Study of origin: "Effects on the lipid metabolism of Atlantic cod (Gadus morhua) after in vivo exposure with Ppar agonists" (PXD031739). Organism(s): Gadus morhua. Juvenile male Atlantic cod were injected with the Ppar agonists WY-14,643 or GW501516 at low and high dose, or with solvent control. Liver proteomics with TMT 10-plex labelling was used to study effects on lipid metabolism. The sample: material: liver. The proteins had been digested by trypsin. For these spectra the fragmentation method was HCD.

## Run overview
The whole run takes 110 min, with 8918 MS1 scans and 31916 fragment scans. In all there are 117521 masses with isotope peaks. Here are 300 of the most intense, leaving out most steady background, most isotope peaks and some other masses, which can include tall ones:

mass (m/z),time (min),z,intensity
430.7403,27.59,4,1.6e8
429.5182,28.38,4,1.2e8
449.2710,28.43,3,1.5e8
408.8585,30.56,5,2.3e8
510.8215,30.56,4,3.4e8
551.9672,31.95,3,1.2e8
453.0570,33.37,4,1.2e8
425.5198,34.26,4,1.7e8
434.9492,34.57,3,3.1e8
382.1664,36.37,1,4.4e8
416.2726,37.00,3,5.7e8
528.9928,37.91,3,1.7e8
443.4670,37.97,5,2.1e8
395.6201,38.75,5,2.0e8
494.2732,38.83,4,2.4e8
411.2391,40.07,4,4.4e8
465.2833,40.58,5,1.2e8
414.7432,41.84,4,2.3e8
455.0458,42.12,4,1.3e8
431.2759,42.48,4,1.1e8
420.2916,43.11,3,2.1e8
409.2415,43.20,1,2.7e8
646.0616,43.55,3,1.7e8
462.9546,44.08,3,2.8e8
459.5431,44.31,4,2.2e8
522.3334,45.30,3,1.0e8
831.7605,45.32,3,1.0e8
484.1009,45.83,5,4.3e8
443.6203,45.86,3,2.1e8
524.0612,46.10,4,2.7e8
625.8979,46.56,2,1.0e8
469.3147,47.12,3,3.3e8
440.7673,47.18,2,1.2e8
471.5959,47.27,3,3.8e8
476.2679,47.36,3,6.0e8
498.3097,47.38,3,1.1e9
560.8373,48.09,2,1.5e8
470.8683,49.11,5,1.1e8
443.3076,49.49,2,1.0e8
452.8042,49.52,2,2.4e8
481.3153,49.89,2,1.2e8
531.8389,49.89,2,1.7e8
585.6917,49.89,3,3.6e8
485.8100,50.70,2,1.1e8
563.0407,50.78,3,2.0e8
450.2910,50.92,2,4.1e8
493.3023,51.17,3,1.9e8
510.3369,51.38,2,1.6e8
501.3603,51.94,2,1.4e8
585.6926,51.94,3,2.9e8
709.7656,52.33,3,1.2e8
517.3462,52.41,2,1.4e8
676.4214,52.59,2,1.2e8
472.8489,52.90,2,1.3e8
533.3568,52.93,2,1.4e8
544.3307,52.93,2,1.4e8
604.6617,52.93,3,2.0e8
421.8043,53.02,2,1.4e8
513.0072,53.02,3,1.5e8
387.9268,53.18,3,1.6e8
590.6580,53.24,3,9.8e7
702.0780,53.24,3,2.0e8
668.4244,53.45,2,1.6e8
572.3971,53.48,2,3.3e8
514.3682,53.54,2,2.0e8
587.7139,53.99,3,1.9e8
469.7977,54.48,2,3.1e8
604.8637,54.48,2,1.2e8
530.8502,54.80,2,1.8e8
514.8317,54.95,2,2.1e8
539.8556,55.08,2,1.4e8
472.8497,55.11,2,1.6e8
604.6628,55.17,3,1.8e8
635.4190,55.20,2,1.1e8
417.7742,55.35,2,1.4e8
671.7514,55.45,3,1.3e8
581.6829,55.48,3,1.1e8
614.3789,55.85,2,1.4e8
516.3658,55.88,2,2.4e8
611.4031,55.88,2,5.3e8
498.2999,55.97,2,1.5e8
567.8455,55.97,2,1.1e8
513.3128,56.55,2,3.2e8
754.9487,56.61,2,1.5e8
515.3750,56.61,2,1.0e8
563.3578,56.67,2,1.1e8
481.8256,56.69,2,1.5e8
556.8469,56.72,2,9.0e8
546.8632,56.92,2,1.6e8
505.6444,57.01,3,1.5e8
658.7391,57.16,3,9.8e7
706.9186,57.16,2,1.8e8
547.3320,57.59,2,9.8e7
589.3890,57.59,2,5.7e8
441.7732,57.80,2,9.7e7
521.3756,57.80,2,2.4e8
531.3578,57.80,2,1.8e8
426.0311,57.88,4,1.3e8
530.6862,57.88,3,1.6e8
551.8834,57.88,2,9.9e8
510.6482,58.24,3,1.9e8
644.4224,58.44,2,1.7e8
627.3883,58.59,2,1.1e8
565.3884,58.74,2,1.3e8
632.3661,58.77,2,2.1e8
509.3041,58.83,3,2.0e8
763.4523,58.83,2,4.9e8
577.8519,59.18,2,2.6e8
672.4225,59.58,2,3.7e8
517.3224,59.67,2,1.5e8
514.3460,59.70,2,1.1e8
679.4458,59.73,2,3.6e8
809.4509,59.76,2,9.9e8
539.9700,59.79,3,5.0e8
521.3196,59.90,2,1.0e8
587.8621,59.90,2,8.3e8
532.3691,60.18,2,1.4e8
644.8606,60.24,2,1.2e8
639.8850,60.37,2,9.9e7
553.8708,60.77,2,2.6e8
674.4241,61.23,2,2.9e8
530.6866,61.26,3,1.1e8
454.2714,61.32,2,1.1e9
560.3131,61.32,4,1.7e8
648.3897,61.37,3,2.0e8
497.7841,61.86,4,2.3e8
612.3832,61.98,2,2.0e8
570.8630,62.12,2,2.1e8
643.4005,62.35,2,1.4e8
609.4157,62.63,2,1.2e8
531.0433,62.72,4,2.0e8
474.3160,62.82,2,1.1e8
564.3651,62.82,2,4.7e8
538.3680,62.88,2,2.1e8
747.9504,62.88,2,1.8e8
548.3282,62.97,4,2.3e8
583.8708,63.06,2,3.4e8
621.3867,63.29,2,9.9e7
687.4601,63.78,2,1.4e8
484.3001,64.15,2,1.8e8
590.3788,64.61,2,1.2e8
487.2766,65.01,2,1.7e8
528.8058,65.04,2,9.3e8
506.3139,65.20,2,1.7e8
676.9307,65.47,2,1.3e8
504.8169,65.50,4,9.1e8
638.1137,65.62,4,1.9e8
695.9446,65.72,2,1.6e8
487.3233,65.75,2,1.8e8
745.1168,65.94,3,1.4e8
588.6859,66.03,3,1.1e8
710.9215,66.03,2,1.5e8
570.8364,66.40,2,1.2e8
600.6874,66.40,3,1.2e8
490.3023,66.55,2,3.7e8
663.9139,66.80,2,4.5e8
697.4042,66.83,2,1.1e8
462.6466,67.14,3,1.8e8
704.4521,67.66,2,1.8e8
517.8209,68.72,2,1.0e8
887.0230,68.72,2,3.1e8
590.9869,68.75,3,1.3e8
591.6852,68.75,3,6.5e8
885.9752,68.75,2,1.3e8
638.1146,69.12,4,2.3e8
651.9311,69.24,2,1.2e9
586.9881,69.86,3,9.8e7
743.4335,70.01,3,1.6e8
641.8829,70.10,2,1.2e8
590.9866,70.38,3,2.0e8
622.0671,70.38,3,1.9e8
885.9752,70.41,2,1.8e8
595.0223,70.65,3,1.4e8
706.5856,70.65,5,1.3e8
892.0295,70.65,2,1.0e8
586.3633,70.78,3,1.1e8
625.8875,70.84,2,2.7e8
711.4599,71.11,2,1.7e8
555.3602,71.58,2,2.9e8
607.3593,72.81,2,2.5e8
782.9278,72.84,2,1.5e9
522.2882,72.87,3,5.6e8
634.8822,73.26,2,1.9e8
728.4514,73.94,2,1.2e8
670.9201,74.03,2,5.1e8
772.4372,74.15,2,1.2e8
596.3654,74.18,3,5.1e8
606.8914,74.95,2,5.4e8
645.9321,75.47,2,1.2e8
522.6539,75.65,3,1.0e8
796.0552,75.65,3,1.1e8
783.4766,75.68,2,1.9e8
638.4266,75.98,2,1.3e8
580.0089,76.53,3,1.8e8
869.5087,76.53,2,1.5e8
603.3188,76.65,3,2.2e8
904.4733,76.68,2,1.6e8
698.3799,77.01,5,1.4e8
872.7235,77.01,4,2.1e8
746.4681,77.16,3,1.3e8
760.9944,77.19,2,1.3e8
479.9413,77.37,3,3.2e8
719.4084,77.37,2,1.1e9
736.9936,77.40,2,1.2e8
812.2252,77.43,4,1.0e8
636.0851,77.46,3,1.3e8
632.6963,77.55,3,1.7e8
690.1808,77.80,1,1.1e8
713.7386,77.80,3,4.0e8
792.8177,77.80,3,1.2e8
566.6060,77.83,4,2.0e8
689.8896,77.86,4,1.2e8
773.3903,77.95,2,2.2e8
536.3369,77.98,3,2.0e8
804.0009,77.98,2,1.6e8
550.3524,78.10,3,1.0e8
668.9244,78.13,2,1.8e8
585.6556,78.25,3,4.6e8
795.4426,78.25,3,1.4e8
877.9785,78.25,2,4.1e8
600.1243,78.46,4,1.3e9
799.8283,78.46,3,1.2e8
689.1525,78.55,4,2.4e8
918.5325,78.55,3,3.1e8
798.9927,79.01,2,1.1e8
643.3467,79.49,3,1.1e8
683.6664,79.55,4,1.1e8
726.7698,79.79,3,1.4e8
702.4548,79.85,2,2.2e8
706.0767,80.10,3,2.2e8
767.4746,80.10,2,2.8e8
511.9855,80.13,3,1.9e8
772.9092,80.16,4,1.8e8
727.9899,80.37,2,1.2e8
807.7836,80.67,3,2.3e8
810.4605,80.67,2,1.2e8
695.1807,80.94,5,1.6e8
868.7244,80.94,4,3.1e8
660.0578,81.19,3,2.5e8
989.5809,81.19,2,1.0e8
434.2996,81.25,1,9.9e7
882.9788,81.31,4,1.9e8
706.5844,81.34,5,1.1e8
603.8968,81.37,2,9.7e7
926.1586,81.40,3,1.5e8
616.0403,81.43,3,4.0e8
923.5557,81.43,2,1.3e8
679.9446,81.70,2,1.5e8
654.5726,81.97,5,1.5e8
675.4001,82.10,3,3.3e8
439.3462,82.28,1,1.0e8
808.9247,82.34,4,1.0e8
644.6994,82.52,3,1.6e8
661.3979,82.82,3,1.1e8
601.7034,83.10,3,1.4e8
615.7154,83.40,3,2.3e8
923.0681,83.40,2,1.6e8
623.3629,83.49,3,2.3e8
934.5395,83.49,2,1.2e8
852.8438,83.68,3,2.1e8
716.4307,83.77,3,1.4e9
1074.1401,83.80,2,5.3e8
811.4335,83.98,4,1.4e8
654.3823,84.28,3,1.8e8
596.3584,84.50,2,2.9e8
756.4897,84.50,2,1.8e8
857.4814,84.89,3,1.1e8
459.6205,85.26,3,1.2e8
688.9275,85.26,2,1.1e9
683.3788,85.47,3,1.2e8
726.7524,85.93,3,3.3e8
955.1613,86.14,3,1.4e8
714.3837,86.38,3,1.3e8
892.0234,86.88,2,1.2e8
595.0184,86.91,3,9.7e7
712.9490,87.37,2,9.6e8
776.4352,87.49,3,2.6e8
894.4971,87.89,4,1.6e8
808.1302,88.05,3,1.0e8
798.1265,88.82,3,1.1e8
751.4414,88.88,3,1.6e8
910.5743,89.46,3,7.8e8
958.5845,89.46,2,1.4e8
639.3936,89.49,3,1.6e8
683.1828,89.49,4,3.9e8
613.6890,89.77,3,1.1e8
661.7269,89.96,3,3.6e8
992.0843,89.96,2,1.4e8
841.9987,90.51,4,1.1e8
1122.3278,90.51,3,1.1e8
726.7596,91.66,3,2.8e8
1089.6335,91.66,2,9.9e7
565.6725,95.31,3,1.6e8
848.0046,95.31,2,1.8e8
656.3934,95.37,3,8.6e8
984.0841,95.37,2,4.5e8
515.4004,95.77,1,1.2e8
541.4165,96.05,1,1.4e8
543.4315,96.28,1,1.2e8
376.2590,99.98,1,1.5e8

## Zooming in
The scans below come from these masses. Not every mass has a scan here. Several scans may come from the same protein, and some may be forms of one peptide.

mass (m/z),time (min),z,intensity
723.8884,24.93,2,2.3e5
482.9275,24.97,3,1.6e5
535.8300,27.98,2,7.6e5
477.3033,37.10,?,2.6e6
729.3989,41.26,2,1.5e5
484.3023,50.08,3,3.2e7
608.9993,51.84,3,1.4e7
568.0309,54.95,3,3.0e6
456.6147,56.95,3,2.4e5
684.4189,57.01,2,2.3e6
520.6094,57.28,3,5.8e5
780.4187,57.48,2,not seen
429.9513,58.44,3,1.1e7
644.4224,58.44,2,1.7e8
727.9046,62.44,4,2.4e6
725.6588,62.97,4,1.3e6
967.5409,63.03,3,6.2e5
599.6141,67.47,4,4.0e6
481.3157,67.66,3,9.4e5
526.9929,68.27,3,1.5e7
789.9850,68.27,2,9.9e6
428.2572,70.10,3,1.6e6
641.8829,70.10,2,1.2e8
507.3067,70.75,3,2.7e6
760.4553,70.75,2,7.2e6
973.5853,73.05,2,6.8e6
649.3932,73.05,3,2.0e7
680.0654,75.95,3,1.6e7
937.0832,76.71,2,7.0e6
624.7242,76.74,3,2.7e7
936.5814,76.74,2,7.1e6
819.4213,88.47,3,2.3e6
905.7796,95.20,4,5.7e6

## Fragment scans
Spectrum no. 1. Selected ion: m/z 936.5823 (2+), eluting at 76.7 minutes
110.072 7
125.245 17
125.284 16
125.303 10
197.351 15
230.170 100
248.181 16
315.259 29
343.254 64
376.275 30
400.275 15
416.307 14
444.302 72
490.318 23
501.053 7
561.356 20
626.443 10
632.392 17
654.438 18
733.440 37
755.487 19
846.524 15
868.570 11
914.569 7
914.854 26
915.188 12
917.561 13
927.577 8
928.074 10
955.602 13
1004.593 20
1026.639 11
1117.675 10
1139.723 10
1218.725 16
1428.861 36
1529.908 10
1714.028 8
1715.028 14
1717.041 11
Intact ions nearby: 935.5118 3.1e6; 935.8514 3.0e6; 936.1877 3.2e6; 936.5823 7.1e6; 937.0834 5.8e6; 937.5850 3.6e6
Ion assignments: 376.275 y1 +K[TMT6plex], 490.318 y2 +N, 561.356 y3 +A, 632.392 y4 +A, 733.440 y5 +T, 846.524 y6 +I, 917.561 y7 +A, 1004.593 y8 +S, 1117.675 y9 +L, 1218.725 y10 +T, 1428.861 y12 +PI, 1529.908 y13 +T, 343.254 b1 +[TMT6plex]-L, 444.302 b2 +T, 654.438 b4 +PI, 755.487 b5 +T, 868.570 b6 +L, 955.602 b7 +S, 1026.639 b8 +A, 1139.723 b9 +I, 315.259 a1, 416.307 a2, 626.443 a4, 927.577 precursor-18^2, 928.074 precursor-17^2, 230.170 cleaved tag
Suggested sequence: [TMT6plex]-LTPITLSAITAANK[TMT6plex]
How sure: almost certain

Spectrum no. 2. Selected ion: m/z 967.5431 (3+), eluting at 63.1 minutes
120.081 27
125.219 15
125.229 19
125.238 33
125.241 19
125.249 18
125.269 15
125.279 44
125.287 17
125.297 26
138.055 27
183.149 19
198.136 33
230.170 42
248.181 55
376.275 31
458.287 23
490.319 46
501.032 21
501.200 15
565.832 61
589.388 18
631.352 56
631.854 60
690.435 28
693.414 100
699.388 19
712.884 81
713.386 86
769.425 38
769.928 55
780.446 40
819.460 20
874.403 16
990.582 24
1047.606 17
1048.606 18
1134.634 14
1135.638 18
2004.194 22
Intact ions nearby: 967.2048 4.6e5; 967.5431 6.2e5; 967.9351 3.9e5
Ion assignments: 376.275 y1 +K[TMT6plex], 693.414 y4 +PGY, 780.446 y5 +S, 990.582 y7 +PL, 1047.606 y8 +G, 1134.634 y9 +S, 631.854 y10^2 +Q, 819.460 y13^2 +YLV, 458.287 b5^2, 565.832 b7^2 +SQ, 631.352 b8^2 +M, 712.884 b9^2 +Y, 769.425 b10^2 +L, 230.170 cleaved tag, 713.386 b9^2 13C, 769.928 b10^2 13C, 1048.606 y8 13C, 1135.638 y9 13C
Suggested sequence: [TMT6plex]-K[TMT6plex]GGVDSQMYLVQSGPLSPGYK[TMT6plex] isolated at M+2
How sure: almost certain

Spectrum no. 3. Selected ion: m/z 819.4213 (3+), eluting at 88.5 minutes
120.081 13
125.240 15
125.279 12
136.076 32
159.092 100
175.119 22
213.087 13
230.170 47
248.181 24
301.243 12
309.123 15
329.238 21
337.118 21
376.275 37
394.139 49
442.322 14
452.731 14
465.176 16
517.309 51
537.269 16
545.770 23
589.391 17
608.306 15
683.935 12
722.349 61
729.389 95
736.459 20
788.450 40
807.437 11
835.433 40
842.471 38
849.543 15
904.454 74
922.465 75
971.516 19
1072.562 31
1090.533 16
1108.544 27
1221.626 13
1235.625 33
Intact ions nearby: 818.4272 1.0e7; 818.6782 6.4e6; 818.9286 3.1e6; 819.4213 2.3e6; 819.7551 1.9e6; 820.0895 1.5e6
Ion assignments: 175.119 y1 +R, 517.309 y4 +LTQ, 729.389 y6 +PD, 842.471 y7 +L, 971.516 y8 +E, 1072.562 y9 +T, 1235.625 y10 +Y, 537.269 b2 +[TMT6plex]-FC[Carbamidomethyl], 608.306 b3 +A, 722.349 b4 +N, 835.433 b5 +I, 922.465 b6 +S, 1108.544 b7 +W, 1221.626 b8 +L, 904.454 b6-18, 1090.533 b7-18, 807.437 a5, 213.087 internal PD, 120.081 F immonium, 136.076 Y immonium, 159.092 W immonium, 230.170 cleaved tag
Suggested sequence: [TMT6plex]-FC[Carbamidomethyl]ANISWLYTELPDLTQR
How sure: almost certain

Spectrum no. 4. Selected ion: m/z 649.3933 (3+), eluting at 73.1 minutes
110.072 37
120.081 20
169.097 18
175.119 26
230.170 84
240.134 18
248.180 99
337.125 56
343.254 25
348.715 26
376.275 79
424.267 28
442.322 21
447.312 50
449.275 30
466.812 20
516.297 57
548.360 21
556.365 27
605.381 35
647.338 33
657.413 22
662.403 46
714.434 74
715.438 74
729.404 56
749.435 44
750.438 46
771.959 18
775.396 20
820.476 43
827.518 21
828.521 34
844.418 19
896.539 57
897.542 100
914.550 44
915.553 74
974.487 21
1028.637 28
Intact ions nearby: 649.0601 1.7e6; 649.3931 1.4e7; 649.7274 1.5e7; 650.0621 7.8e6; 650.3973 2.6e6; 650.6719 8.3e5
Ion assignments: 376.275 y1 +K[TMT6plex], 447.312 y2 +A, 548.360 y3 +T, 605.381 y4 +G, 662.403 y5 +G, 749.435 y6 +S, 820.476 y7 +A, 343.254 b1 +[TMT6plex]-L, 442.322 b2 +V, 556.365 b3 +N, 657.413 b4 +T, 714.434 b5 +G, 827.518 b6 +L, 914.550 b7 +S, 896.539 b7-18, 230.170 cleaved tag
Suggested sequence: [TMT6plex]-LVNTGLSLVASGGTAK[TMT6plex]
How sure: almost certain

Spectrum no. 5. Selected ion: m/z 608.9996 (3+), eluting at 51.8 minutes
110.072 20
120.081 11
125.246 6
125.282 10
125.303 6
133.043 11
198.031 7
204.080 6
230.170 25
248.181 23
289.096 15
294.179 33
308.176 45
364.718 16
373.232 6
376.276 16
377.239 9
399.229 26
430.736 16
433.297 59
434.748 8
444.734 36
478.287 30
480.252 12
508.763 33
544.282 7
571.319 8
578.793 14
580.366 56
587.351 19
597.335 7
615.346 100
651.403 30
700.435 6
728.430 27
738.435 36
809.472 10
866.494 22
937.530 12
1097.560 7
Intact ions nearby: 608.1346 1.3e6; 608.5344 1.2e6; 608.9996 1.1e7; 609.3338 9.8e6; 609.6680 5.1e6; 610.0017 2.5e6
Ion assignments: 376.276 y1 +K[TMT6plex], 433.297 y2 +G, 580.366 y3 +F, 651.403 y4 +A, 738.435 y5 +S, 809.472 y6 +A, 866.494 y7 +G, 937.530 y8 +A, 1097.560 y9 +C[Carbamidomethyl], 377.239 b1 +[TMT6plex]-F, 478.287 b2 +T, 615.346 b3 +H, 308.176 b3^2, 728.430 b4 +I, 364.718 b4^2, 444.734 b5^2 +C[Carbamidomethyl], 480.252 b6^2 +A, 508.763 b7^2 +G, 544.282 b8^2 +A, 597.335 b3-18, 578.793 b9-18^2, 587.351 a3, 700.435 a4, 289.096 internal C[Carbamidomethyl]AG, 110.072 H immonium, 120.081 F immonium, 133.043 C(cam) immonium, 230.170 cleaved tag
Suggested sequence: [TMT6plex]-FTHIC[Carbamidomethyl]AGASAFGK[TMT6plex]
How sure: almost certain

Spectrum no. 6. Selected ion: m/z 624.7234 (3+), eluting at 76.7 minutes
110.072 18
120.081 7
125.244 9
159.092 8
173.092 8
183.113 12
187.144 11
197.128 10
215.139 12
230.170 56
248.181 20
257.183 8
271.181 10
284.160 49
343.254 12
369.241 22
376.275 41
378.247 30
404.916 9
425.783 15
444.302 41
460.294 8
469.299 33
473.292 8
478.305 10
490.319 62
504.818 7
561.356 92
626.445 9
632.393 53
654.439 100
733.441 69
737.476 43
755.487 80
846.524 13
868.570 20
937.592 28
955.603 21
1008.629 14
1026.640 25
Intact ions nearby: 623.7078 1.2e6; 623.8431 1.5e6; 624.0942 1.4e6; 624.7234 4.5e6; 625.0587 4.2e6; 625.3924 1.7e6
Same neutral mass as scan 1, at another charge and at about the same time. Recurring here: scan 1's b7, b8, y1, y2, y3, y4, y5 and y6.
Ion assignments: 376.275 y1 +K[TMT6plex], 490.319 y2 +N, 561.356 y3 +A, 632.393 y4 +A, 733.441 y5 +T, 846.524 y6 +I, 343.254 b1 +[TMT6plex]-L, 444.302 b2 +T, 654.439 b4 +PI, 755.487 b5 +T, 868.570 b6 +L, 955.603 b7 +S, 1026.640 b8 +A, 473.292 y2-17, 737.476 b5-18, 937.592 b7-18, 1008.629 b8-18, 626.445 a4, 173.092 internal TA, 187.144 internal IT-28, 197.128 internal IT-18, 215.139 internal IT, 230.170 cleaved tag
Suggested sequence: [TMT6plex]-LTPITLSAITAANK[TMT6plex]
How sure: almost certain

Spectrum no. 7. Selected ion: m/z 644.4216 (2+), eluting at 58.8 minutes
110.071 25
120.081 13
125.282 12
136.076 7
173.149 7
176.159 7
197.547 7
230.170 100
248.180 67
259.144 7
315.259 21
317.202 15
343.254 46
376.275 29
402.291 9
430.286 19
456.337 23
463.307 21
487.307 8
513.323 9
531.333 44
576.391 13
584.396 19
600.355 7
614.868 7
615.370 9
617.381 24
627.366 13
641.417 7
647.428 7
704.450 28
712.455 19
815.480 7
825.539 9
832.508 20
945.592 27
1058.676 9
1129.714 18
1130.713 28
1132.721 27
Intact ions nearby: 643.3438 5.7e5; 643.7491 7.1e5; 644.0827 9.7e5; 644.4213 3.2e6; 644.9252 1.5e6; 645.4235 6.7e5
Ion assignments: 376.275 y1 +K[TMT6plex], 463.307 y2 +S, 576.391 y3 +L, 647.428 y4 +A, 704.450 y5 +G, 832.508 y6 +Q, 945.592 y7 +L, 343.254 b1 +[TMT6plex]-L, 456.337 b2 +L, 584.396 b3 +Q, 641.417 b4 +G, 712.455 b5 +A, 825.539 b6 +L, 815.480 y6-17, 315.259 a1, 230.170 cleaved tag
Suggested sequence: [TMT6plex]-LLQGALSK[TMT6plex]
How sure: almost certain

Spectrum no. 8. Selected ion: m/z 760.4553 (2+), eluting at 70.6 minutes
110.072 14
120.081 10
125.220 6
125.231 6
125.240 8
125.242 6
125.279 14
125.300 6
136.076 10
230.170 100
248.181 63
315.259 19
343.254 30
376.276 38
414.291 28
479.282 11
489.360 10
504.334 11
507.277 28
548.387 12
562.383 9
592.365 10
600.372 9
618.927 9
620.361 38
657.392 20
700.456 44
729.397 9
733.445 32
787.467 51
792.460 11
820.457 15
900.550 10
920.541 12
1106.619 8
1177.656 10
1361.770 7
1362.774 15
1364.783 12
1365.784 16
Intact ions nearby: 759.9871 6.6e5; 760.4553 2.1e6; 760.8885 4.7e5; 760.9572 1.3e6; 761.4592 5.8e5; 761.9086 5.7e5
Ion assignments: 376.276 y1 +K[TMT6plex], 504.334 y2 +Q, 787.467 y4 +PW, 900.550 y5 +L, 507.277 b3 +[TMT6plex]-GGY, 620.361 b4 +I, 733.445 b5 +L, 479.282 a3, 592.365 a4, 136.076 Y immonium, 230.170 cleaved tag
Suggested sequence: [TMT6plex]-GGYILPWQK[TMT6plex]
How sure: almost certain

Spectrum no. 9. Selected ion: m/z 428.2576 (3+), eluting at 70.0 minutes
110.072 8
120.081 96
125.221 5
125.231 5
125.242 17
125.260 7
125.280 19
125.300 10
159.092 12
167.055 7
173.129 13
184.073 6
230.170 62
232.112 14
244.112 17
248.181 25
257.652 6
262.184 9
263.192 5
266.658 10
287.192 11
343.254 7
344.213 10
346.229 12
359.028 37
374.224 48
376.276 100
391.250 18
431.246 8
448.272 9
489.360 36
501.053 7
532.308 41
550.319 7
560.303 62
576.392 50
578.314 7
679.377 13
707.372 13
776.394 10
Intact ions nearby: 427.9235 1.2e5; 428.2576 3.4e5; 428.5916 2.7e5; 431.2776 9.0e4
Ion assignments: 376.276 y1 +K[TMT6plex], 489.360 y2 +L, 576.392 y3 +S, 287.192 b1 +[TMT6plex]-G, 374.224 b2 +S, 560.303 b3 +W, 707.372 b4 +F, 776.394 b5-18, 346.229 a2, 532.308 a3, 679.377 a4, 120.081 F immonium, 159.092 W immonium, 230.170 cleaved tag
Suggested sequence: [TMT6plex]-GSWFSLK[TMT6plex]
How sure: almost certain

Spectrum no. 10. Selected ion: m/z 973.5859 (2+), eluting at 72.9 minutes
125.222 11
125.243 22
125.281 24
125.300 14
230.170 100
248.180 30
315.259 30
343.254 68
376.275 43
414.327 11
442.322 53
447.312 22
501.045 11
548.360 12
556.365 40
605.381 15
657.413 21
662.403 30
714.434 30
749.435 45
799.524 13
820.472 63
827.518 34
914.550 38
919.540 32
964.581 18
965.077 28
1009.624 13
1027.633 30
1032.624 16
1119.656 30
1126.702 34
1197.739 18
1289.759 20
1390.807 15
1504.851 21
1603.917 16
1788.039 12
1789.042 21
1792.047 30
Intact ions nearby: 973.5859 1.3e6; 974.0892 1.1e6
The same neutral mass as scan 4, in a different charge state and at about the same time. The peaks in common include scan 4's b7, y1, y2, y3, y4, y5, y6 and y7.
Ion assignments: 376.275 y1 +K[TMT6plex], 447.312 y2 +A, 548.360 y3 +T, 605.381 y4 +G, 662.403 y5 +G, 749.435 y6 +S, 820.472 y7 +A, 919.540 y8 +V, 1032.624 y9 +L, 1119.656 y10 +S, 1289.759 y12 +GL, 1390.807 y13 +T, 1504.851 y14 +N, 1603.917 y15 +V, 343.254 b1 +[TMT6plex]-L, 442.322 b2 +V, 556.365 b3 +N, 657.413 b4 +T, 714.434 b5 +G, 827.518 b6 +L, 914.550 b7 +S, 1027.633 b8 +L, 1126.702 b9 +V, 1197.739 b10 +A, 1009.624 b8-18, 315.259 a1, 414.327 a2, 799.524 a6, 964.581 precursor-18^2, 965.077 precursor-17^2, 230.170 cleaved tag
Suggested sequence: [TMT6plex]-LVNTGLSLVASGGTAK[TMT6plex]
How sure: almost certain

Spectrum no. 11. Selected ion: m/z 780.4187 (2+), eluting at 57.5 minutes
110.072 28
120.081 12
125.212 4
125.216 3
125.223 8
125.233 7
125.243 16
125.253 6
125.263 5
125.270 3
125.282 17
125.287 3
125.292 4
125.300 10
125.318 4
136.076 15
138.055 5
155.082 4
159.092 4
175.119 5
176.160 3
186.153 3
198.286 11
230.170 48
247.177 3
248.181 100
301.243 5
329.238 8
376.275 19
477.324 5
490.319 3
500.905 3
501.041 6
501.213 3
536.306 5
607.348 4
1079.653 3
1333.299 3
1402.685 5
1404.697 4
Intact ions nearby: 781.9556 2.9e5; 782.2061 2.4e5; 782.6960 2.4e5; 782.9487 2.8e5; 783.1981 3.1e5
Ion assignments: 376.275 y1 +K[TMT6plex], 536.306 y2 +C[Carbamidomethyl], 329.238 b1 +[TMT6plex]-V, 607.348 b3 +MF, 301.243 a1, 120.081 F immonium, 230.170 cleaved tag
Suggested sequence: [TMT6plex]-VMFAC[Carbamidomethyl]SVC[Carbamidomethyl]K[TMT6plex]
How sure: highly likely

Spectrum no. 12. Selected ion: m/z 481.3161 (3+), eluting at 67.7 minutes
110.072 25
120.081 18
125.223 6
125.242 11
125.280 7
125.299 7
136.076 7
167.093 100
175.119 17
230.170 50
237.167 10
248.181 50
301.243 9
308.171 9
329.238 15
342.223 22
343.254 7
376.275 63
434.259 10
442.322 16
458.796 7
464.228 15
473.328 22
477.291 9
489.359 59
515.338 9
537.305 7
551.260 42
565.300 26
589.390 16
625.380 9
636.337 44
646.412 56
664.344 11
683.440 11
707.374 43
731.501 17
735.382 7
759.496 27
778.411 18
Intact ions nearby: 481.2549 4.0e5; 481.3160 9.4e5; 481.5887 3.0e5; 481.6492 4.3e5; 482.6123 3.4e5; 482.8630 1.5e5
Ion assignments: 376.275 y1 +K[TMT6plex], 489.359 y2 +L, 683.440 y3 +H[Carbamidomethyl], 342.223 y3^2, 329.238 b1 +[TMT6plex]-V, 442.322 b2 +L, 589.390 b3 +F, 646.412 b4 +G, 759.496 b5 +L, 477.291 b6^2 +H[Carbamidomethyl], 301.243 a1, 731.501 a5, 110.072 H immonium, 120.081 F immonium, 230.170 cleaved tag
Suggested sequence: [TMT6plex]-VLFGLH[Carbamidomethyl]LK[TMT6plex]
How sure: highly likely

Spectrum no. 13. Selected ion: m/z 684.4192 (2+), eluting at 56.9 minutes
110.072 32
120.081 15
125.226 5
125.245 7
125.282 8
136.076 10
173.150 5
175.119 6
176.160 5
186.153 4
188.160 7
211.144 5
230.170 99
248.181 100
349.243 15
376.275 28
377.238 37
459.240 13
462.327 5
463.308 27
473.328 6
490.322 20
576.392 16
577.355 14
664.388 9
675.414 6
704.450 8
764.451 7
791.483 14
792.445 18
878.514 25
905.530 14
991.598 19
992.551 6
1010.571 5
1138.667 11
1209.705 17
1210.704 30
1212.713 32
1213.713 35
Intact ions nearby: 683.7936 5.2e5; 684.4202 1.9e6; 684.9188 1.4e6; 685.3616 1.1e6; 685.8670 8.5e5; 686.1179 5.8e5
Ion assignments: 376.275 y1 +K[TMT6plex], 463.308 y2 +S, 576.392 y3 +L, 704.450 y4 +Q, 791.483 y5 +S, 878.514 y6 +S, 991.598 y7 +L, 377.238 b1 +[TMT6plex]-F, 490.322 b2 +L, 577.355 b3 +S, 664.388 b4 +S, 792.445 b5 +Q, 905.530 b6 +L, 349.243 a1, 462.327 a2, 764.451 a5, 675.414 precursor-18^2, 120.081 F immonium, 230.170 cleaved tag
Suggested sequence: [TMT6plex]-FLSSQLSK[TMT6plex]
How sure: almost certain

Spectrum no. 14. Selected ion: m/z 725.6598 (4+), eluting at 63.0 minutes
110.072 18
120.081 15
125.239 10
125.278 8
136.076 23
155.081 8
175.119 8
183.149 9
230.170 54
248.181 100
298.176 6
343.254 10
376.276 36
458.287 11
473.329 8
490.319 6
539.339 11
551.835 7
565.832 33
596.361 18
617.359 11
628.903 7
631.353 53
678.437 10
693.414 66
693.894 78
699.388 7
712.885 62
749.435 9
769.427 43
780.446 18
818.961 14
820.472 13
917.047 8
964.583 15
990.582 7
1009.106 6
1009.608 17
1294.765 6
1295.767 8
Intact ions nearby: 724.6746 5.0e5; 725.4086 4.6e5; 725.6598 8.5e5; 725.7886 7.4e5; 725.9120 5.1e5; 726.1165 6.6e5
Ion assignments: 376.276 y1 +K[TMT6plex], 539.339 y2 +Y, 596.361 y3 +G, 693.414 y4 +P, 780.446 y5 +S, 990.582 y7 +PL, 458.287 b5^2, 565.832 b7^2 +SQ, 631.353 b8^2 +M, 712.885 b9^2 +Y, 769.427 b10^2 +L, 818.961 b11^2 +V, 155.081 internal GP, 298.176 internal PLS, 136.076 Y immonium, 230.170 cleaved tag
Suggested sequence: [TMT6plex]-K[TMT6plex]GGVDSQMYLVQSGPLSPGYK[TMT6plex] isolated at M+1
How sure: almost certain

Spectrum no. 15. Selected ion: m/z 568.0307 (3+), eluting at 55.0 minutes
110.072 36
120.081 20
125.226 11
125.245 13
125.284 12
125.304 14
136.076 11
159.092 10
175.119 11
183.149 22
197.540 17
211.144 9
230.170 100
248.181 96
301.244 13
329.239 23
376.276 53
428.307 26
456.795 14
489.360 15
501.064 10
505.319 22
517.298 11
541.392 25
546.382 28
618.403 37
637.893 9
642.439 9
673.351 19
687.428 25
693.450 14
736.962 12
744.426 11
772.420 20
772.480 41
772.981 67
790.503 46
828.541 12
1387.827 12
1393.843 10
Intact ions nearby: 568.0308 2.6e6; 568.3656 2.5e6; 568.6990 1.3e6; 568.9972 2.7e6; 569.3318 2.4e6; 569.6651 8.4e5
Ion assignments: 376.276 y1 +K[TMT6plex], 489.360 y2 +I, 546.382 y3 +G, 693.450 y4 +F, 790.503 y5 +P, 637.893 y9^2, 687.428 y10^2 +V, 329.239 b1 +[TMT6plex]-V, 428.307 b2 +V, 541.392 b3 +I, 642.439 b4 +T, 456.795 b6^2 +NR, 505.319 b7^2 +P, 301.244 a1, 120.081 F immonium, 230.170 cleaved tag
Suggested sequence: [TMT6plex]-VVITNRPFGIK[TMT6plex]
How sure: almost certain

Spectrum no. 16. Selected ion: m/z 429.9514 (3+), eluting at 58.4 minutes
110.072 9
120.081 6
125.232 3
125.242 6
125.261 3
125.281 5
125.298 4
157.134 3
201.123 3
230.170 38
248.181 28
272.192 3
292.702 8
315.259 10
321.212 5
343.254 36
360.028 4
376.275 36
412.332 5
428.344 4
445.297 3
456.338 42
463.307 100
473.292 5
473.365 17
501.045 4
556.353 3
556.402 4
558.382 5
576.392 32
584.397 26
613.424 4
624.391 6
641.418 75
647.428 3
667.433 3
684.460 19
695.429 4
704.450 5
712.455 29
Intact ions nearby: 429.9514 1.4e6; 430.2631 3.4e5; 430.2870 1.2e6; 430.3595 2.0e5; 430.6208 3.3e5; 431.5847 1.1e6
Same neutral mass as scan 7, at another charge and at about the same time. The peaks in common include that scan's b3, b4, b5, y1, y2, y3, y4 and y5.
Ion assignments: 376.275 y1 +K[TMT6plex], 463.307 y2 +S, 576.392 y3 +L, 647.428 y4 +A, 704.450 y5 +G, 343.254 b1 +[TMT6plex]-L, 456.338 b2 +L, 584.397 b3 +Q, 641.418 b4 +G, 712.455 b5 +A, 445.297 y2-18, 558.382 y3-18, 624.391 b4-17, 695.429 b5-17, 315.259 a1, 428.344 a2, 556.402 a3, 613.424 a4, 684.460 a5, 201.123 internal LS, 230.170 cleaved tag
Suggested sequence: [TMT6plex]-LLQGALSK[TMT6plex]
How sure: almost certain

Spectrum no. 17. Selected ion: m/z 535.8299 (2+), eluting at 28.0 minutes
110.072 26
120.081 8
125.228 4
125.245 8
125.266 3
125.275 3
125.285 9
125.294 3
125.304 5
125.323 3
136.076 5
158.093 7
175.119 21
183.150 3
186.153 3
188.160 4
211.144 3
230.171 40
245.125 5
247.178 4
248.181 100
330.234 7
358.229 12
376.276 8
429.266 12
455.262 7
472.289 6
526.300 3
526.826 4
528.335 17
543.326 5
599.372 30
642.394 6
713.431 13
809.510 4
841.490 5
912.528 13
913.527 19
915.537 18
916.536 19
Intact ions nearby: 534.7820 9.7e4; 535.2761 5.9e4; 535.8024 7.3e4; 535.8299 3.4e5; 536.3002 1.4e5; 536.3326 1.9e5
Ion assignments: 175.119 y1 +R, 472.289 y4 +PLS, 543.326 y5 +A, 642.394 y6 +V, 713.431 y7 +A, 358.229 b1 +[TMT6plex]-Q, 429.266 b2 +A, 528.335 b3 +V, 599.372 b4 +A, 809.510 b6 +PL, 158.093 y1-17, 245.125 y2-17, 455.262 y4-17, 526.300 y5-17, 330.234 a1, 526.826 precursor-18^2, 230.171 cleaved tag
Suggested sequence: [TMT6plex]-QAVAPLSR
How sure: almost certain

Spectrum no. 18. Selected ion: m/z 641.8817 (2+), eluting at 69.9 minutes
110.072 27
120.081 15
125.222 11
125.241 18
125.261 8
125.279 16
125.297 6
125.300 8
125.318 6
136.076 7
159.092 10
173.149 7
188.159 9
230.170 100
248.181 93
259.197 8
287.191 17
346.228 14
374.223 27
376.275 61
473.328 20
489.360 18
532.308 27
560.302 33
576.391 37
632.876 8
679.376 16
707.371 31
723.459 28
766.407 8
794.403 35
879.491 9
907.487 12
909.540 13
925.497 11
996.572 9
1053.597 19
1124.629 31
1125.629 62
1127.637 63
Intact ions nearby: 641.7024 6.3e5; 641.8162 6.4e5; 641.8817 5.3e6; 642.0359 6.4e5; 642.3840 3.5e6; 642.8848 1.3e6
The same neutral mass as scan 9, at another charge and at about the same time. Recurring here: scan 9's b1, b2, b3, b4, y1, y2 and y3.
Ion assignments: 376.275 y1 +K[TMT6plex], 489.360 y2 +L, 576.391 y3 +S, 723.459 y4 +F, 909.540 y5 +W, 996.572 y6 +S, 287.191 b1 +[TMT6plex]-G, 374.223 b2 +S, 560.302 b3 +W, 707.371 b4 +F, 794.403 b5 +S, 907.487 b6 +L, 259.197 a1, 346.228 a2, 532.308 a3, 679.376 a4, 766.407 a5, 879.491 a6, 632.876 precursor-18^2, 120.081 F immonium, 159.092 W immonium, 230.170 cleaved tag
Suggested sequence: [TMT6plex]-GSWFSLK[TMT6plex]
How sure: almost certain

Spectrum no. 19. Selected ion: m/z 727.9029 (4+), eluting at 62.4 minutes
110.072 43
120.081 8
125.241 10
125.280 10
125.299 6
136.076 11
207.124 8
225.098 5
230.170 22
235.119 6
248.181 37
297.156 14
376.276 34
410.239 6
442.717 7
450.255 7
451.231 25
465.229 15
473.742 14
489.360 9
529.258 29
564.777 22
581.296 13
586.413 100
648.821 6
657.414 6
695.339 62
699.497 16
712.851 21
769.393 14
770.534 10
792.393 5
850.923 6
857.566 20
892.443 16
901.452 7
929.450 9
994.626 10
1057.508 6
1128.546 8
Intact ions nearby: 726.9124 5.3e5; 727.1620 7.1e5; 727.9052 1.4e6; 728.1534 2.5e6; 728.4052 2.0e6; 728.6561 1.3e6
Ion assignments: 376.276 y1 +K[TMT6plex], 489.360 y2 +L, 586.413 y3 +P, 699.497 y4 +L, 770.534 y5 +A, 857.566 y6 +S, 994.626 y7 +H, 450.255 b2 +[TMT6plex]-YG, 581.296 b3 +M, 695.339 b4 +N, 792.393 b5 +P, 929.450 b6 +H, 465.229 b6^2, 1057.508 b7 +Q, 529.258 b7^2, 1128.546 b8 +A, 564.777 b8^2, 648.821 b10^2 +PA, 712.851 b11^2 +Q, 769.393 b12^2 +L, 850.923 b13^2 +Y, 901.452 b14^2 +T, 892.443 b14-18^2, 207.124 internal PH-28, 225.098 internal HS, 235.119 internal PH, 297.156 internal QAP, 410.239 internal PAQL, 110.072 H immonium, 136.076 Y immonium, 230.170 cleaved tag
Suggested sequence: [TMT6plex]-YGMNPHQAPAQLYTLHSALPLK[TMT6plex]
How sure: almost certain

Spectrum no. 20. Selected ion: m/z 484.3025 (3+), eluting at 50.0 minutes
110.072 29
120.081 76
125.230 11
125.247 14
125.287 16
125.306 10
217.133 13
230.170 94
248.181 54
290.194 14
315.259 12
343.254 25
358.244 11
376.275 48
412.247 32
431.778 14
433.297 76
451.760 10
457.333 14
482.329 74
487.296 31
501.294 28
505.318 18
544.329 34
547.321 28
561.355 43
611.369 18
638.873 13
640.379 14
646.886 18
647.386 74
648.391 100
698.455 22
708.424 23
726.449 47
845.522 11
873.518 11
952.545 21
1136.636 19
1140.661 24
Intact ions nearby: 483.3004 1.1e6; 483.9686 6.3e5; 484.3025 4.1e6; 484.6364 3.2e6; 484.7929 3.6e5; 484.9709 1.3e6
Ion assignments: 376.275 y1 +K[TMT6plex], 433.297 y2 +G, 561.355 y3 +Q, 708.424 y4 +F, 952.545 y6 +PF, 343.254 b1 +[TMT6plex]-I, 544.329 y3-17, 482.329 b2-17, 290.194 b3-17^2, 726.449 b4-17, 873.518 b5-17, 501.294 b6-17^2, 315.259 a1, 120.081 F immonium, 230.170 cleaved tag
Suggested sequence: [TMT6plex]-IRPFFQGK[TMT6plex]
How sure: almost certain

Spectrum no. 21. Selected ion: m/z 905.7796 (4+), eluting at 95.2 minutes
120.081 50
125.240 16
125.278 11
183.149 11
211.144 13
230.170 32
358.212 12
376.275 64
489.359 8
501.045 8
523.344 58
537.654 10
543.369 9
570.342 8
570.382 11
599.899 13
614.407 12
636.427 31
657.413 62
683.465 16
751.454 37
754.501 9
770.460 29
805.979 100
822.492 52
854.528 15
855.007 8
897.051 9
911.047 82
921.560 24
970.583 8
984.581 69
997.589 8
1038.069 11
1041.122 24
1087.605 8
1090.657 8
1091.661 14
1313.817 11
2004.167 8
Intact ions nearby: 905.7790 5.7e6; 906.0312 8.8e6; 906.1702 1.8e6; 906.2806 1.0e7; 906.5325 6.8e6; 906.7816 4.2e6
Ion assignments: 376.275 y1 +K[TMT6plex], 523.344 y2 +F, 636.427 y3 +L, 751.454 y4 +D, 822.492 y5 +A, 921.560 y6 +V, 1091.661 y8 +GL, 543.369 b3 +[TMT6plex]-TIV, 614.407 b4 +A, 599.899 b7^2 +INK[TMT6plex], 1313.817 b8 +D, 657.413 b8^2, 770.460 b10^2 +PE, 805.979 b11^2 +A, 911.047 b13^2 +PI, 984.581 b14^2 +F, 1041.122 b15^2 +L, 1090.657 b16^2 +V, 183.149 internal PI-28, 211.144 internal PI, 358.212 internal PIF, 570.342 internal K[TMT6plex]DP, 120.081 F immonium, 230.170 cleaved tag
Suggested sequence: [TMT6plex]-TIVAINK[TMT6plex]DPEAPIFLVSDFGLVADLFK[TMT6plex]
How sure: almost certain

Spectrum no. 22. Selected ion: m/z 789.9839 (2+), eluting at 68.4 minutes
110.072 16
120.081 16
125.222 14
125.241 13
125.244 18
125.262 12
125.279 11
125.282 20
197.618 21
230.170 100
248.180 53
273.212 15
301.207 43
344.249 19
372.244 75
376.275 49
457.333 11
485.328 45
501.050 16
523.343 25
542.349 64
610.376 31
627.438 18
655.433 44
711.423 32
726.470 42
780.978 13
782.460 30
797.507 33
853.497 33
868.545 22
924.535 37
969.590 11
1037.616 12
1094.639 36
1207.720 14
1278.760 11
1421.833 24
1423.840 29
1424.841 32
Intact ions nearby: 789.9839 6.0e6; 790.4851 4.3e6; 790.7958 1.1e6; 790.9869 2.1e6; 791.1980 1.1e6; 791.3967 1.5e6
Ion assignments: 376.275 y1 +K[TMT6plex], 523.343 y2 +F, 610.376 y3 +S, 711.423 y4 +T, 782.460 y5 +A, 853.497 y6 +A, 924.535 y7 +A, 1037.616 y8 +L, 1094.639 y9 +G, 1207.720 y10 +L, 1278.760 y11 +A, 301.207 b1 +[TMT6plex]-A, 372.244 b2 +A, 485.328 b3 +L, 542.349 b4 +G, 655.433 b5 +L, 726.470 b6 +A, 797.507 b7 +A, 868.545 b8 +A, 969.590 b9 +T, 273.212 a1, 344.249 a2, 457.333 a3, 627.438 a5, 780.978 precursor-18^2, 120.081 F immonium, 230.170 cleaved tag
Suggested sequence: [TMT6plex]-AALGLAAATSFK[TMT6plex]
How sure: almost certain

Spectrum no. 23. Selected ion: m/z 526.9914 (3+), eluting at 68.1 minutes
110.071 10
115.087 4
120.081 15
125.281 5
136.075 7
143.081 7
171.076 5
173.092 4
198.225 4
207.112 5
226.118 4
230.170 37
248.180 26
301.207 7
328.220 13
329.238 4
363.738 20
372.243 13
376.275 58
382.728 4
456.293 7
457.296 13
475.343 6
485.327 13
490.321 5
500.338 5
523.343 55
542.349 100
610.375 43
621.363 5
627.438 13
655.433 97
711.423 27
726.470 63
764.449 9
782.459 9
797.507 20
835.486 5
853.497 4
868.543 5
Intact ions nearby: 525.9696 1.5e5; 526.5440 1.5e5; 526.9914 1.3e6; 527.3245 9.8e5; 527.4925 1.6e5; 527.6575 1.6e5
The same neutral mass as scan 22, at another charge and at about the same time. Shared peaks include scan 22's b7, b8, y1, y2, y3, y4, y5 and y6.
Ion assignments: 376.275 y1 +K[TMT6plex], 523.343 y2 +F, 610.375 y3 +S, 711.423 y4 +T, 782.459 y5 +A, 853.497 y6 +A, 301.207 b1 +[TMT6plex]-A, 372.243 b2 +A, 485.327 b3 +L, 542.349 b4 +G, 655.433 b5 +L, 726.470 b6 +A, 797.507 b7 +A, 868.543 b8 +A, 764.449 y5-18, 382.728 y5-18^2, 835.486 y6-18, 627.438 a5, 115.087 internal AA-28, 143.081 internal AA, 173.092 internal AT, 120.081 F immonium, 230.170 cleaved tag
Suggested sequence: [TMT6plex]-AALGLAAATSFK[TMT6plex]
How sure: almost certain

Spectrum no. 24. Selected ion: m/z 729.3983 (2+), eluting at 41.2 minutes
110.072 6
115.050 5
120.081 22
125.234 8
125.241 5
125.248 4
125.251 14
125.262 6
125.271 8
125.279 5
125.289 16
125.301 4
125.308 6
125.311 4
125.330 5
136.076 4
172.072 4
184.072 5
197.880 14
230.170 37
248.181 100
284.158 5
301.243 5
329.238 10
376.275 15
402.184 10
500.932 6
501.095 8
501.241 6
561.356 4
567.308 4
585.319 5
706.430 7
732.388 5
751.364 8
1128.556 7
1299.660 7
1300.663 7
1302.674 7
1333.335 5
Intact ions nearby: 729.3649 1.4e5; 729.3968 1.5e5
Ion assignments: 376.275 y1 +K[TMT6plex], 706.430 y4 +QTT, 1128.556 y7 +FC[Carbamidomethyl]D, 329.238 b1 +[TMT6plex]-V, 751.364 b4 +FC[Carbamidomethyl]D, 301.243 a1, 120.081 F immonium, 230.170 cleaved tag
Suggested sequence: [TMT6plex]-VFC[Carbamidomethyl]DQTTK[TMT6plex] isolated at M+1
How sure: less likely

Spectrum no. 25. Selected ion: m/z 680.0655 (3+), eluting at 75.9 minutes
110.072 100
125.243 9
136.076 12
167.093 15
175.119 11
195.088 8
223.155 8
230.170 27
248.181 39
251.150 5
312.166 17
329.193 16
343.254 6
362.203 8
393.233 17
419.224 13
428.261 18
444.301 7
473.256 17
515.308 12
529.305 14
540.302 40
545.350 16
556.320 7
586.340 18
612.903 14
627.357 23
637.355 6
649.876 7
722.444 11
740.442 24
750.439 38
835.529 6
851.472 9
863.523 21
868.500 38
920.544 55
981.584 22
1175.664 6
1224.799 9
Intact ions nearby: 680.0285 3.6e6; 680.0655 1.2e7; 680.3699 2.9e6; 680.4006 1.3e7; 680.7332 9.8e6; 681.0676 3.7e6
Ion assignments: 175.119 y1 +R, 329.193 y3 +PG, 428.261 y4 +V, 556.320 y5 +Q, 627.357 y6 +A, 740.442 y7 +I, 868.500 y8 +Q, 981.584 y9 +I, 1175.664 y11 +GH, 393.233 b1 +[TMT6plex]-Y, 540.302 b2 +F, 637.355 b3 +P, 750.439 b4 +L, 863.523 b5 +I, 920.544 b6 +G, 529.305 b7^2 +H, 649.876 b9^2 +IQ, 312.166 y3-17, 851.472 y8-17, 722.444 a4, 835.529 a5, 167.093 internal GH-28, 195.088 internal GH, 223.155 internal HI-28, 251.150 internal HI, 110.072 H immonium, 136.076 Y immonium, 230.170 cleaved tag
Suggested sequence: [TMT6plex]-YFPLIGHIQIAQVPGR
How sure: almost certain

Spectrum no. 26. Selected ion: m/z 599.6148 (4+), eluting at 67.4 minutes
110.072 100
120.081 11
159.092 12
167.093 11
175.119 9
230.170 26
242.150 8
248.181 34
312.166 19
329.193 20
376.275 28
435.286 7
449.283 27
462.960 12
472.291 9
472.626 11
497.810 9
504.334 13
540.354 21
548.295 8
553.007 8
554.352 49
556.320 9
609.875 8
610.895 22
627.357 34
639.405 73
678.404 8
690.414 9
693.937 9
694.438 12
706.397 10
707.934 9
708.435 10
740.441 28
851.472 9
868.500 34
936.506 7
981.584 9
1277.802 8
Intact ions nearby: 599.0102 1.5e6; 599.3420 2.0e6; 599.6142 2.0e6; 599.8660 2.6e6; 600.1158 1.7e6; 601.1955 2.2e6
Against scan 25, the neutral mass is about 357.26 Da heavier. Recurring here: scan 25's y1, y3, y5, y6, y7, y8 and y9. Moved by the same mass, divided by the ion's charge: scan 25's b6 to 1277.802 (b7 here), b7^2 to 707.934 (b8^2 here).
Ion assignments: 175.119 y1 +R, 329.193 y3 +PG, 556.320 y5 +QV, 627.357 y6 +A, 740.441 y7 +I, 868.500 y8 +Q, 981.584 y9 +I, 449.283 b3^2 +[TMT6plex]-K[TMT6plex]YF, 497.810 b4^2 +P, 554.352 b5^2 +L, 610.895 b6^2 +I, 1277.802 b7 +G, 639.405 b7^2, 707.934 b8^2 +H, 472.291 b8^3, 312.166 y3-17, 851.472 y8-17, 242.150 internal IQ, 110.072 H immonium, 120.081 F immonium, 230.170 cleaved tag, 472.626 b8^3 13C, 708.435 b8^2 13C
Suggested sequence: [TMT6plex]-K[TMT6plex]YFPLIGHIQIAQVPGR
How sure: almost certain

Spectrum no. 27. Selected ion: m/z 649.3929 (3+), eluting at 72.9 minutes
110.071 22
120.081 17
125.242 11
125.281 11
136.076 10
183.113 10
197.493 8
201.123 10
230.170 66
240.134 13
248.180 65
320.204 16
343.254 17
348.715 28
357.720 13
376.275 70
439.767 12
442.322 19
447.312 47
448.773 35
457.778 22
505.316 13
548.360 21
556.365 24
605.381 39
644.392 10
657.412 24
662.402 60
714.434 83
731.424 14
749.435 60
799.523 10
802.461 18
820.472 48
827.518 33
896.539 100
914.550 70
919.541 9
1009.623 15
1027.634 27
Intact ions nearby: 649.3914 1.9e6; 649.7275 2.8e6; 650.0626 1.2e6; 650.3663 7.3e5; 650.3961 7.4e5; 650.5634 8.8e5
The same neutral mass as scan 10, at another charge and at about the same time. Recurring here: scan 10's y1, y2, y3, y4, y5, y6, y7 and y8.
Ion assignments: 376.275 y1 +K[TMT6plex], 447.312 y2 +A, 548.360 y3 +T, 605.381 y4 +G, 662.402 y5 +G, 749.435 y6 +S, 820.472 y7 +A, 919.541 y8 +V, 802.461 y15^2, 343.254 b1 +[TMT6plex]-L, 442.322 b2 +V, 556.365 b3 +N, 657.412 b4 +T, 714.434 b5 +G, 827.518 b6 +L, 914.550 b7 +S, 1027.634 b8 +L, 644.392 y5-18, 731.424 y6-18, 896.539 b7-18, 1009.623 b8-18, 799.523 a6, 183.113 internal LS-18, 201.123 internal LS, 230.170 cleaved tag
Suggested sequence: [TMT6plex]-LVNTGLSLVASGGTAK[TMT6plex]
How sure: almost certain

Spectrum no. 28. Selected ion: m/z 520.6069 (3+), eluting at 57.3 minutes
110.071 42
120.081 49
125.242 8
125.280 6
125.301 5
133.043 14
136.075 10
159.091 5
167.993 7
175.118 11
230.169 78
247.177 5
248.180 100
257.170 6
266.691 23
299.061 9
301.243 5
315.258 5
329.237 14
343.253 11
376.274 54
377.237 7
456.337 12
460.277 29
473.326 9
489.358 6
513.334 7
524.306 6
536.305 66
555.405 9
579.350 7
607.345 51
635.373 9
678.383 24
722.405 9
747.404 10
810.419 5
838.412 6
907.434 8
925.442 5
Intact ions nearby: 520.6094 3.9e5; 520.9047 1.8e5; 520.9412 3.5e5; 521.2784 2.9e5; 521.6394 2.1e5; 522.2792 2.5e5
The same neutral mass as scan 11, in a different charge state and at about the same time. Shared peaks include scan 11's b1, b3, y1 and y2.
Ion assignments: 376.274 y1 +K[TMT6plex], 536.305 y2 +C[Carbamidomethyl], 635.373 y3 +V, 722.405 y4 +S, 329.237 b1 +[TMT6plex]-V, 460.277 b2 +M, 607.345 b3 +F, 678.383 b4 +A, 838.412 b5 +C[Carbamidomethyl], 925.442 b6 +S, 907.434 b6-18, 301.243 a1, 579.350 a3, 810.419 a5, 120.081 F immonium, 133.043 C(cam) immonium, 230.169 cleaved tag
Suggested sequence: [TMT6plex]-VMFAC[Carbamidomethyl]SVC[Carbamidomethyl]K[TMT6plex]
How sure: highly likely

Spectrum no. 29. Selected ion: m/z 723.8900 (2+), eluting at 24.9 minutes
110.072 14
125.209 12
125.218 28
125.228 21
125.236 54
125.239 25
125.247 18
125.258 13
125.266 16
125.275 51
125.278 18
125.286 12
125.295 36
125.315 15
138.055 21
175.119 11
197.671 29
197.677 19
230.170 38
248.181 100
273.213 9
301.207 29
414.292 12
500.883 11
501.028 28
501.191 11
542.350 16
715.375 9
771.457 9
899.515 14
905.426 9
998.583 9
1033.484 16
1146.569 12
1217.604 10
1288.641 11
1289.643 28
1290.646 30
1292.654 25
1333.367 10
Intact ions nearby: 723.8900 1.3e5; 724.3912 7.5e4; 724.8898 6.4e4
Ion assignments: 175.119 y1 +R, 905.426 y7, 1033.484 y8 +Q, 1146.569 y9 +I, 301.207 b1 +[TMT6plex]-A, 414.292 b2 +I, 542.350 b3 +Q, 771.457 b5 +TQ, 899.515 b6 +Q, 998.583 b7 +V, 273.213 a1, 715.375 precursor-17^2, 230.170 cleaved tag
Suggested sequence: [TMT6plex]-AIQTQQVNC[Carbamidomethyl]R
How sure: almost certain

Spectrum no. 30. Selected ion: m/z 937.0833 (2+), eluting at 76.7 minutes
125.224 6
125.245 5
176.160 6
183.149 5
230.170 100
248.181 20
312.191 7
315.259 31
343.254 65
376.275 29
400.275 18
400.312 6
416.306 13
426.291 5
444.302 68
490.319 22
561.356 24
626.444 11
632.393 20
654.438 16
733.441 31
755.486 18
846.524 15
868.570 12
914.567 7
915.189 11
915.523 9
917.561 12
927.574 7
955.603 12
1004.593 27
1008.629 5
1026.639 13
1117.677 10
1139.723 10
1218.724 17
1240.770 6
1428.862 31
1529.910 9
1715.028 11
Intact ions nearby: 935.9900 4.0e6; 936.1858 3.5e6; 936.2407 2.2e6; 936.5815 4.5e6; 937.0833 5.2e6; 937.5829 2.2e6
Ion assignments: 376.275 y1 +K[TMT6plex], 490.319 y2 +N, 561.356 y3 +A, 632.393 y4 +A, 733.441 y5 +T, 846.524 y6 +I, 917.561 y7 +A, 1004.593 y8 +S, 1117.677 y9 +L, 1218.724 y10 +T, 1428.862 y12 +PI, 1529.910 y13 +T, 343.254 b1 +[TMT6plex]-L, 444.302 b2 +T, 654.438 b4 +PI, 755.486 b5 +T, 868.570 b6 +L, 955.603 b7 +S, 1026.639 b8 +A, 1139.723 b9 +I, 1240.770 b10 +T, 426.291 b2-18, 1008.629 b8-18, 315.259 a1, 416.306 a2, 626.444 a4, 927.574 precursor-18^2, 312.191 internal TPI, 230.170 cleaved tag
Suggested sequence: [TMT6plex]-LTPITLSAITAANK[TMT6plex] isolated at M+1
How sure: almost certain

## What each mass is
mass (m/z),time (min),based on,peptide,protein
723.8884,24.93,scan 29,[TMT6plex]-AIQTQQVNC[Carbamidomethyl]R,fgb
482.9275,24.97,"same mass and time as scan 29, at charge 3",[TMT6plex]-AIQTQQVNC[Carbamidomethyl]R,fgb
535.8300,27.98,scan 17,[TMT6plex]-QAVAPLSR,fgb
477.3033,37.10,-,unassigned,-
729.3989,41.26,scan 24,[TMT6plex]-VFC[Carbamidomethyl]DQTTK[TMT6plex] isolated at M+1 (only a guess),"fgb, if the peptide is right"
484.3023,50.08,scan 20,[TMT6plex]-IRPFFQGK[TMT6plex],fgb
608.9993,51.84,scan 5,[TMT6plex]-FTHIC[Carbamidomethyl]AGASAFGK[TMT6plex],ETFA
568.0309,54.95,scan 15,[TMT6plex]-VVITNRPFGIK[TMT6plex],alpha-glucosidase (A0A8C5FMJ2)
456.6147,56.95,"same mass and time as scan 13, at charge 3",[TMT6plex]-FLSSQLSK[TMT6plex],akap8l
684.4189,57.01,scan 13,[TMT6plex]-FLSSQLSK[TMT6plex],akap8l
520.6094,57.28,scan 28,[TMT6plex]-VMFAC[Carbamidomethyl]SVC[Carbamidomethyl]K[TMT6plex],akap8l
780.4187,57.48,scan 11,[TMT6plex]-VMFAC[Carbamidomethyl]SVC[Carbamidomethyl]K[TMT6plex],akap8l
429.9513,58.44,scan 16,[TMT6plex]-LLQGALSK[TMT6plex],fgb
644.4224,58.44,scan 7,[TMT6plex]-LLQGALSK[TMT6plex],fgb
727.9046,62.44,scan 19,[TMT6plex]-YGMNPHQAPAQLYTLHSALPLK[TMT6plex],atic
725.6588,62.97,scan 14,[TMT6plex]-K[TMT6plex]GGVDSQMYLVQSGPLSPGYK[TMT6plex] isolated at M+1,fgb
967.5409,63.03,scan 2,[TMT6plex]-K[TMT6plex]GGVDSQMYLVQSGPLSPGYK[TMT6plex] isolated at M+2,fgb
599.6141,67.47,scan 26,[TMT6plex]-K[TMT6plex]YFPLIGHIQIAQVPGR,hyi
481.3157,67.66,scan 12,[TMT6plex]-VLFGLH[Carbamidomethyl]LK[TMT6plex],atic
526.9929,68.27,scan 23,[TMT6plex]-AALGLAAATSFK[TMT6plex],atic
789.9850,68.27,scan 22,[TMT6plex]-AALGLAAATSFK[TMT6plex],atic
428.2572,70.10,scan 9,[TMT6plex]-GSWFSLK[TMT6plex],fgb
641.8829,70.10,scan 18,[TMT6plex]-GSWFSLK[TMT6plex],fgb
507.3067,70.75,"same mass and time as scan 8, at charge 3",[TMT6plex]-GGYILPWQK[TMT6plex],alpha-glucosidase (A0A8C5FMJ2)
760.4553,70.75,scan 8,[TMT6plex]-GGYILPWQK[TMT6plex],alpha-glucosidase (A0A8C5FMJ2)
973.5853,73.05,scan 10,[TMT6plex]-LVNTGLSLVASGGTAK[TMT6plex],atic
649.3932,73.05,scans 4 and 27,[TMT6plex]-LVNTGLSLVASGGTAK[TMT6plex],atic
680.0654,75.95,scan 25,[TMT6plex]-YFPLIGHIQIAQVPGR,hyi
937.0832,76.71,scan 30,[TMT6plex]-LTPITLSAITAANK[TMT6plex] isolated at M+1,ETFA
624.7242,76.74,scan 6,[TMT6plex]-LTPITLSAITAANK[TMT6plex],ETFA
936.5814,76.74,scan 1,[TMT6plex]-LTPITLSAITAANK[TMT6plex],ETFA
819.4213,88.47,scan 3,[TMT6plex]-FC[Carbamidomethyl]ANISWLYTELPDLTQR,hyi
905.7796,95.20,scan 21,[TMT6plex]-TIVAINK[TMT6plex]DPEAPIFLVSDFGLVADLFK[TMT6plex],ETFA

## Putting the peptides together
- Scans 1, 5, 6, 21 and 30: 3 peptides of Electron transfer flavoprotein subunit alpha (ETFA, A0A8C5FFQ3). These scans cover residues 77-90, 149-161 and 339-365 of its 376 residues.
- Scans 2, 7, 9, 14, 16, 17, 18, 20 and 29: 6 peptides of Fibrinogen beta chain (fgb, A0A8C5FEF8). These scans cover residues 129-136, 201-208, 219-228, 251-271, 475-481 and 487-494 of its 494 residues. Scan 24 may belong here too.
- Scans 3, 25 and 26: 3 peptides of Putative hydroxypyruvate isomerase (hyi, A0A8C4Z875). These scans cover residues 23-40 and 220-236 of its 288 residues.
- Scans 4, 10, 12, 19, 22, 23 and 27: 4 peptides of Bifunctional purine biosynthesis protein ATIC (atic, A0A8C4YTV9). These scans cover residues 50-65, 234-255, 281-292 and 406-413 of its 617 residues.
- Scans 8 and 15: 2 peptides of alpha-glucosidase (A0A8C5FMJ2). These scans cover residues 977-987 and 1574-1582 of its 1759 residues.
- Scans 11, 13 and 28: 2 peptides of A kinase (PRKA) anchor protein 8-like (akap8l, A0A8C5CXW6). These scans cover residues 429-437 and 461-468 of its 755 residues.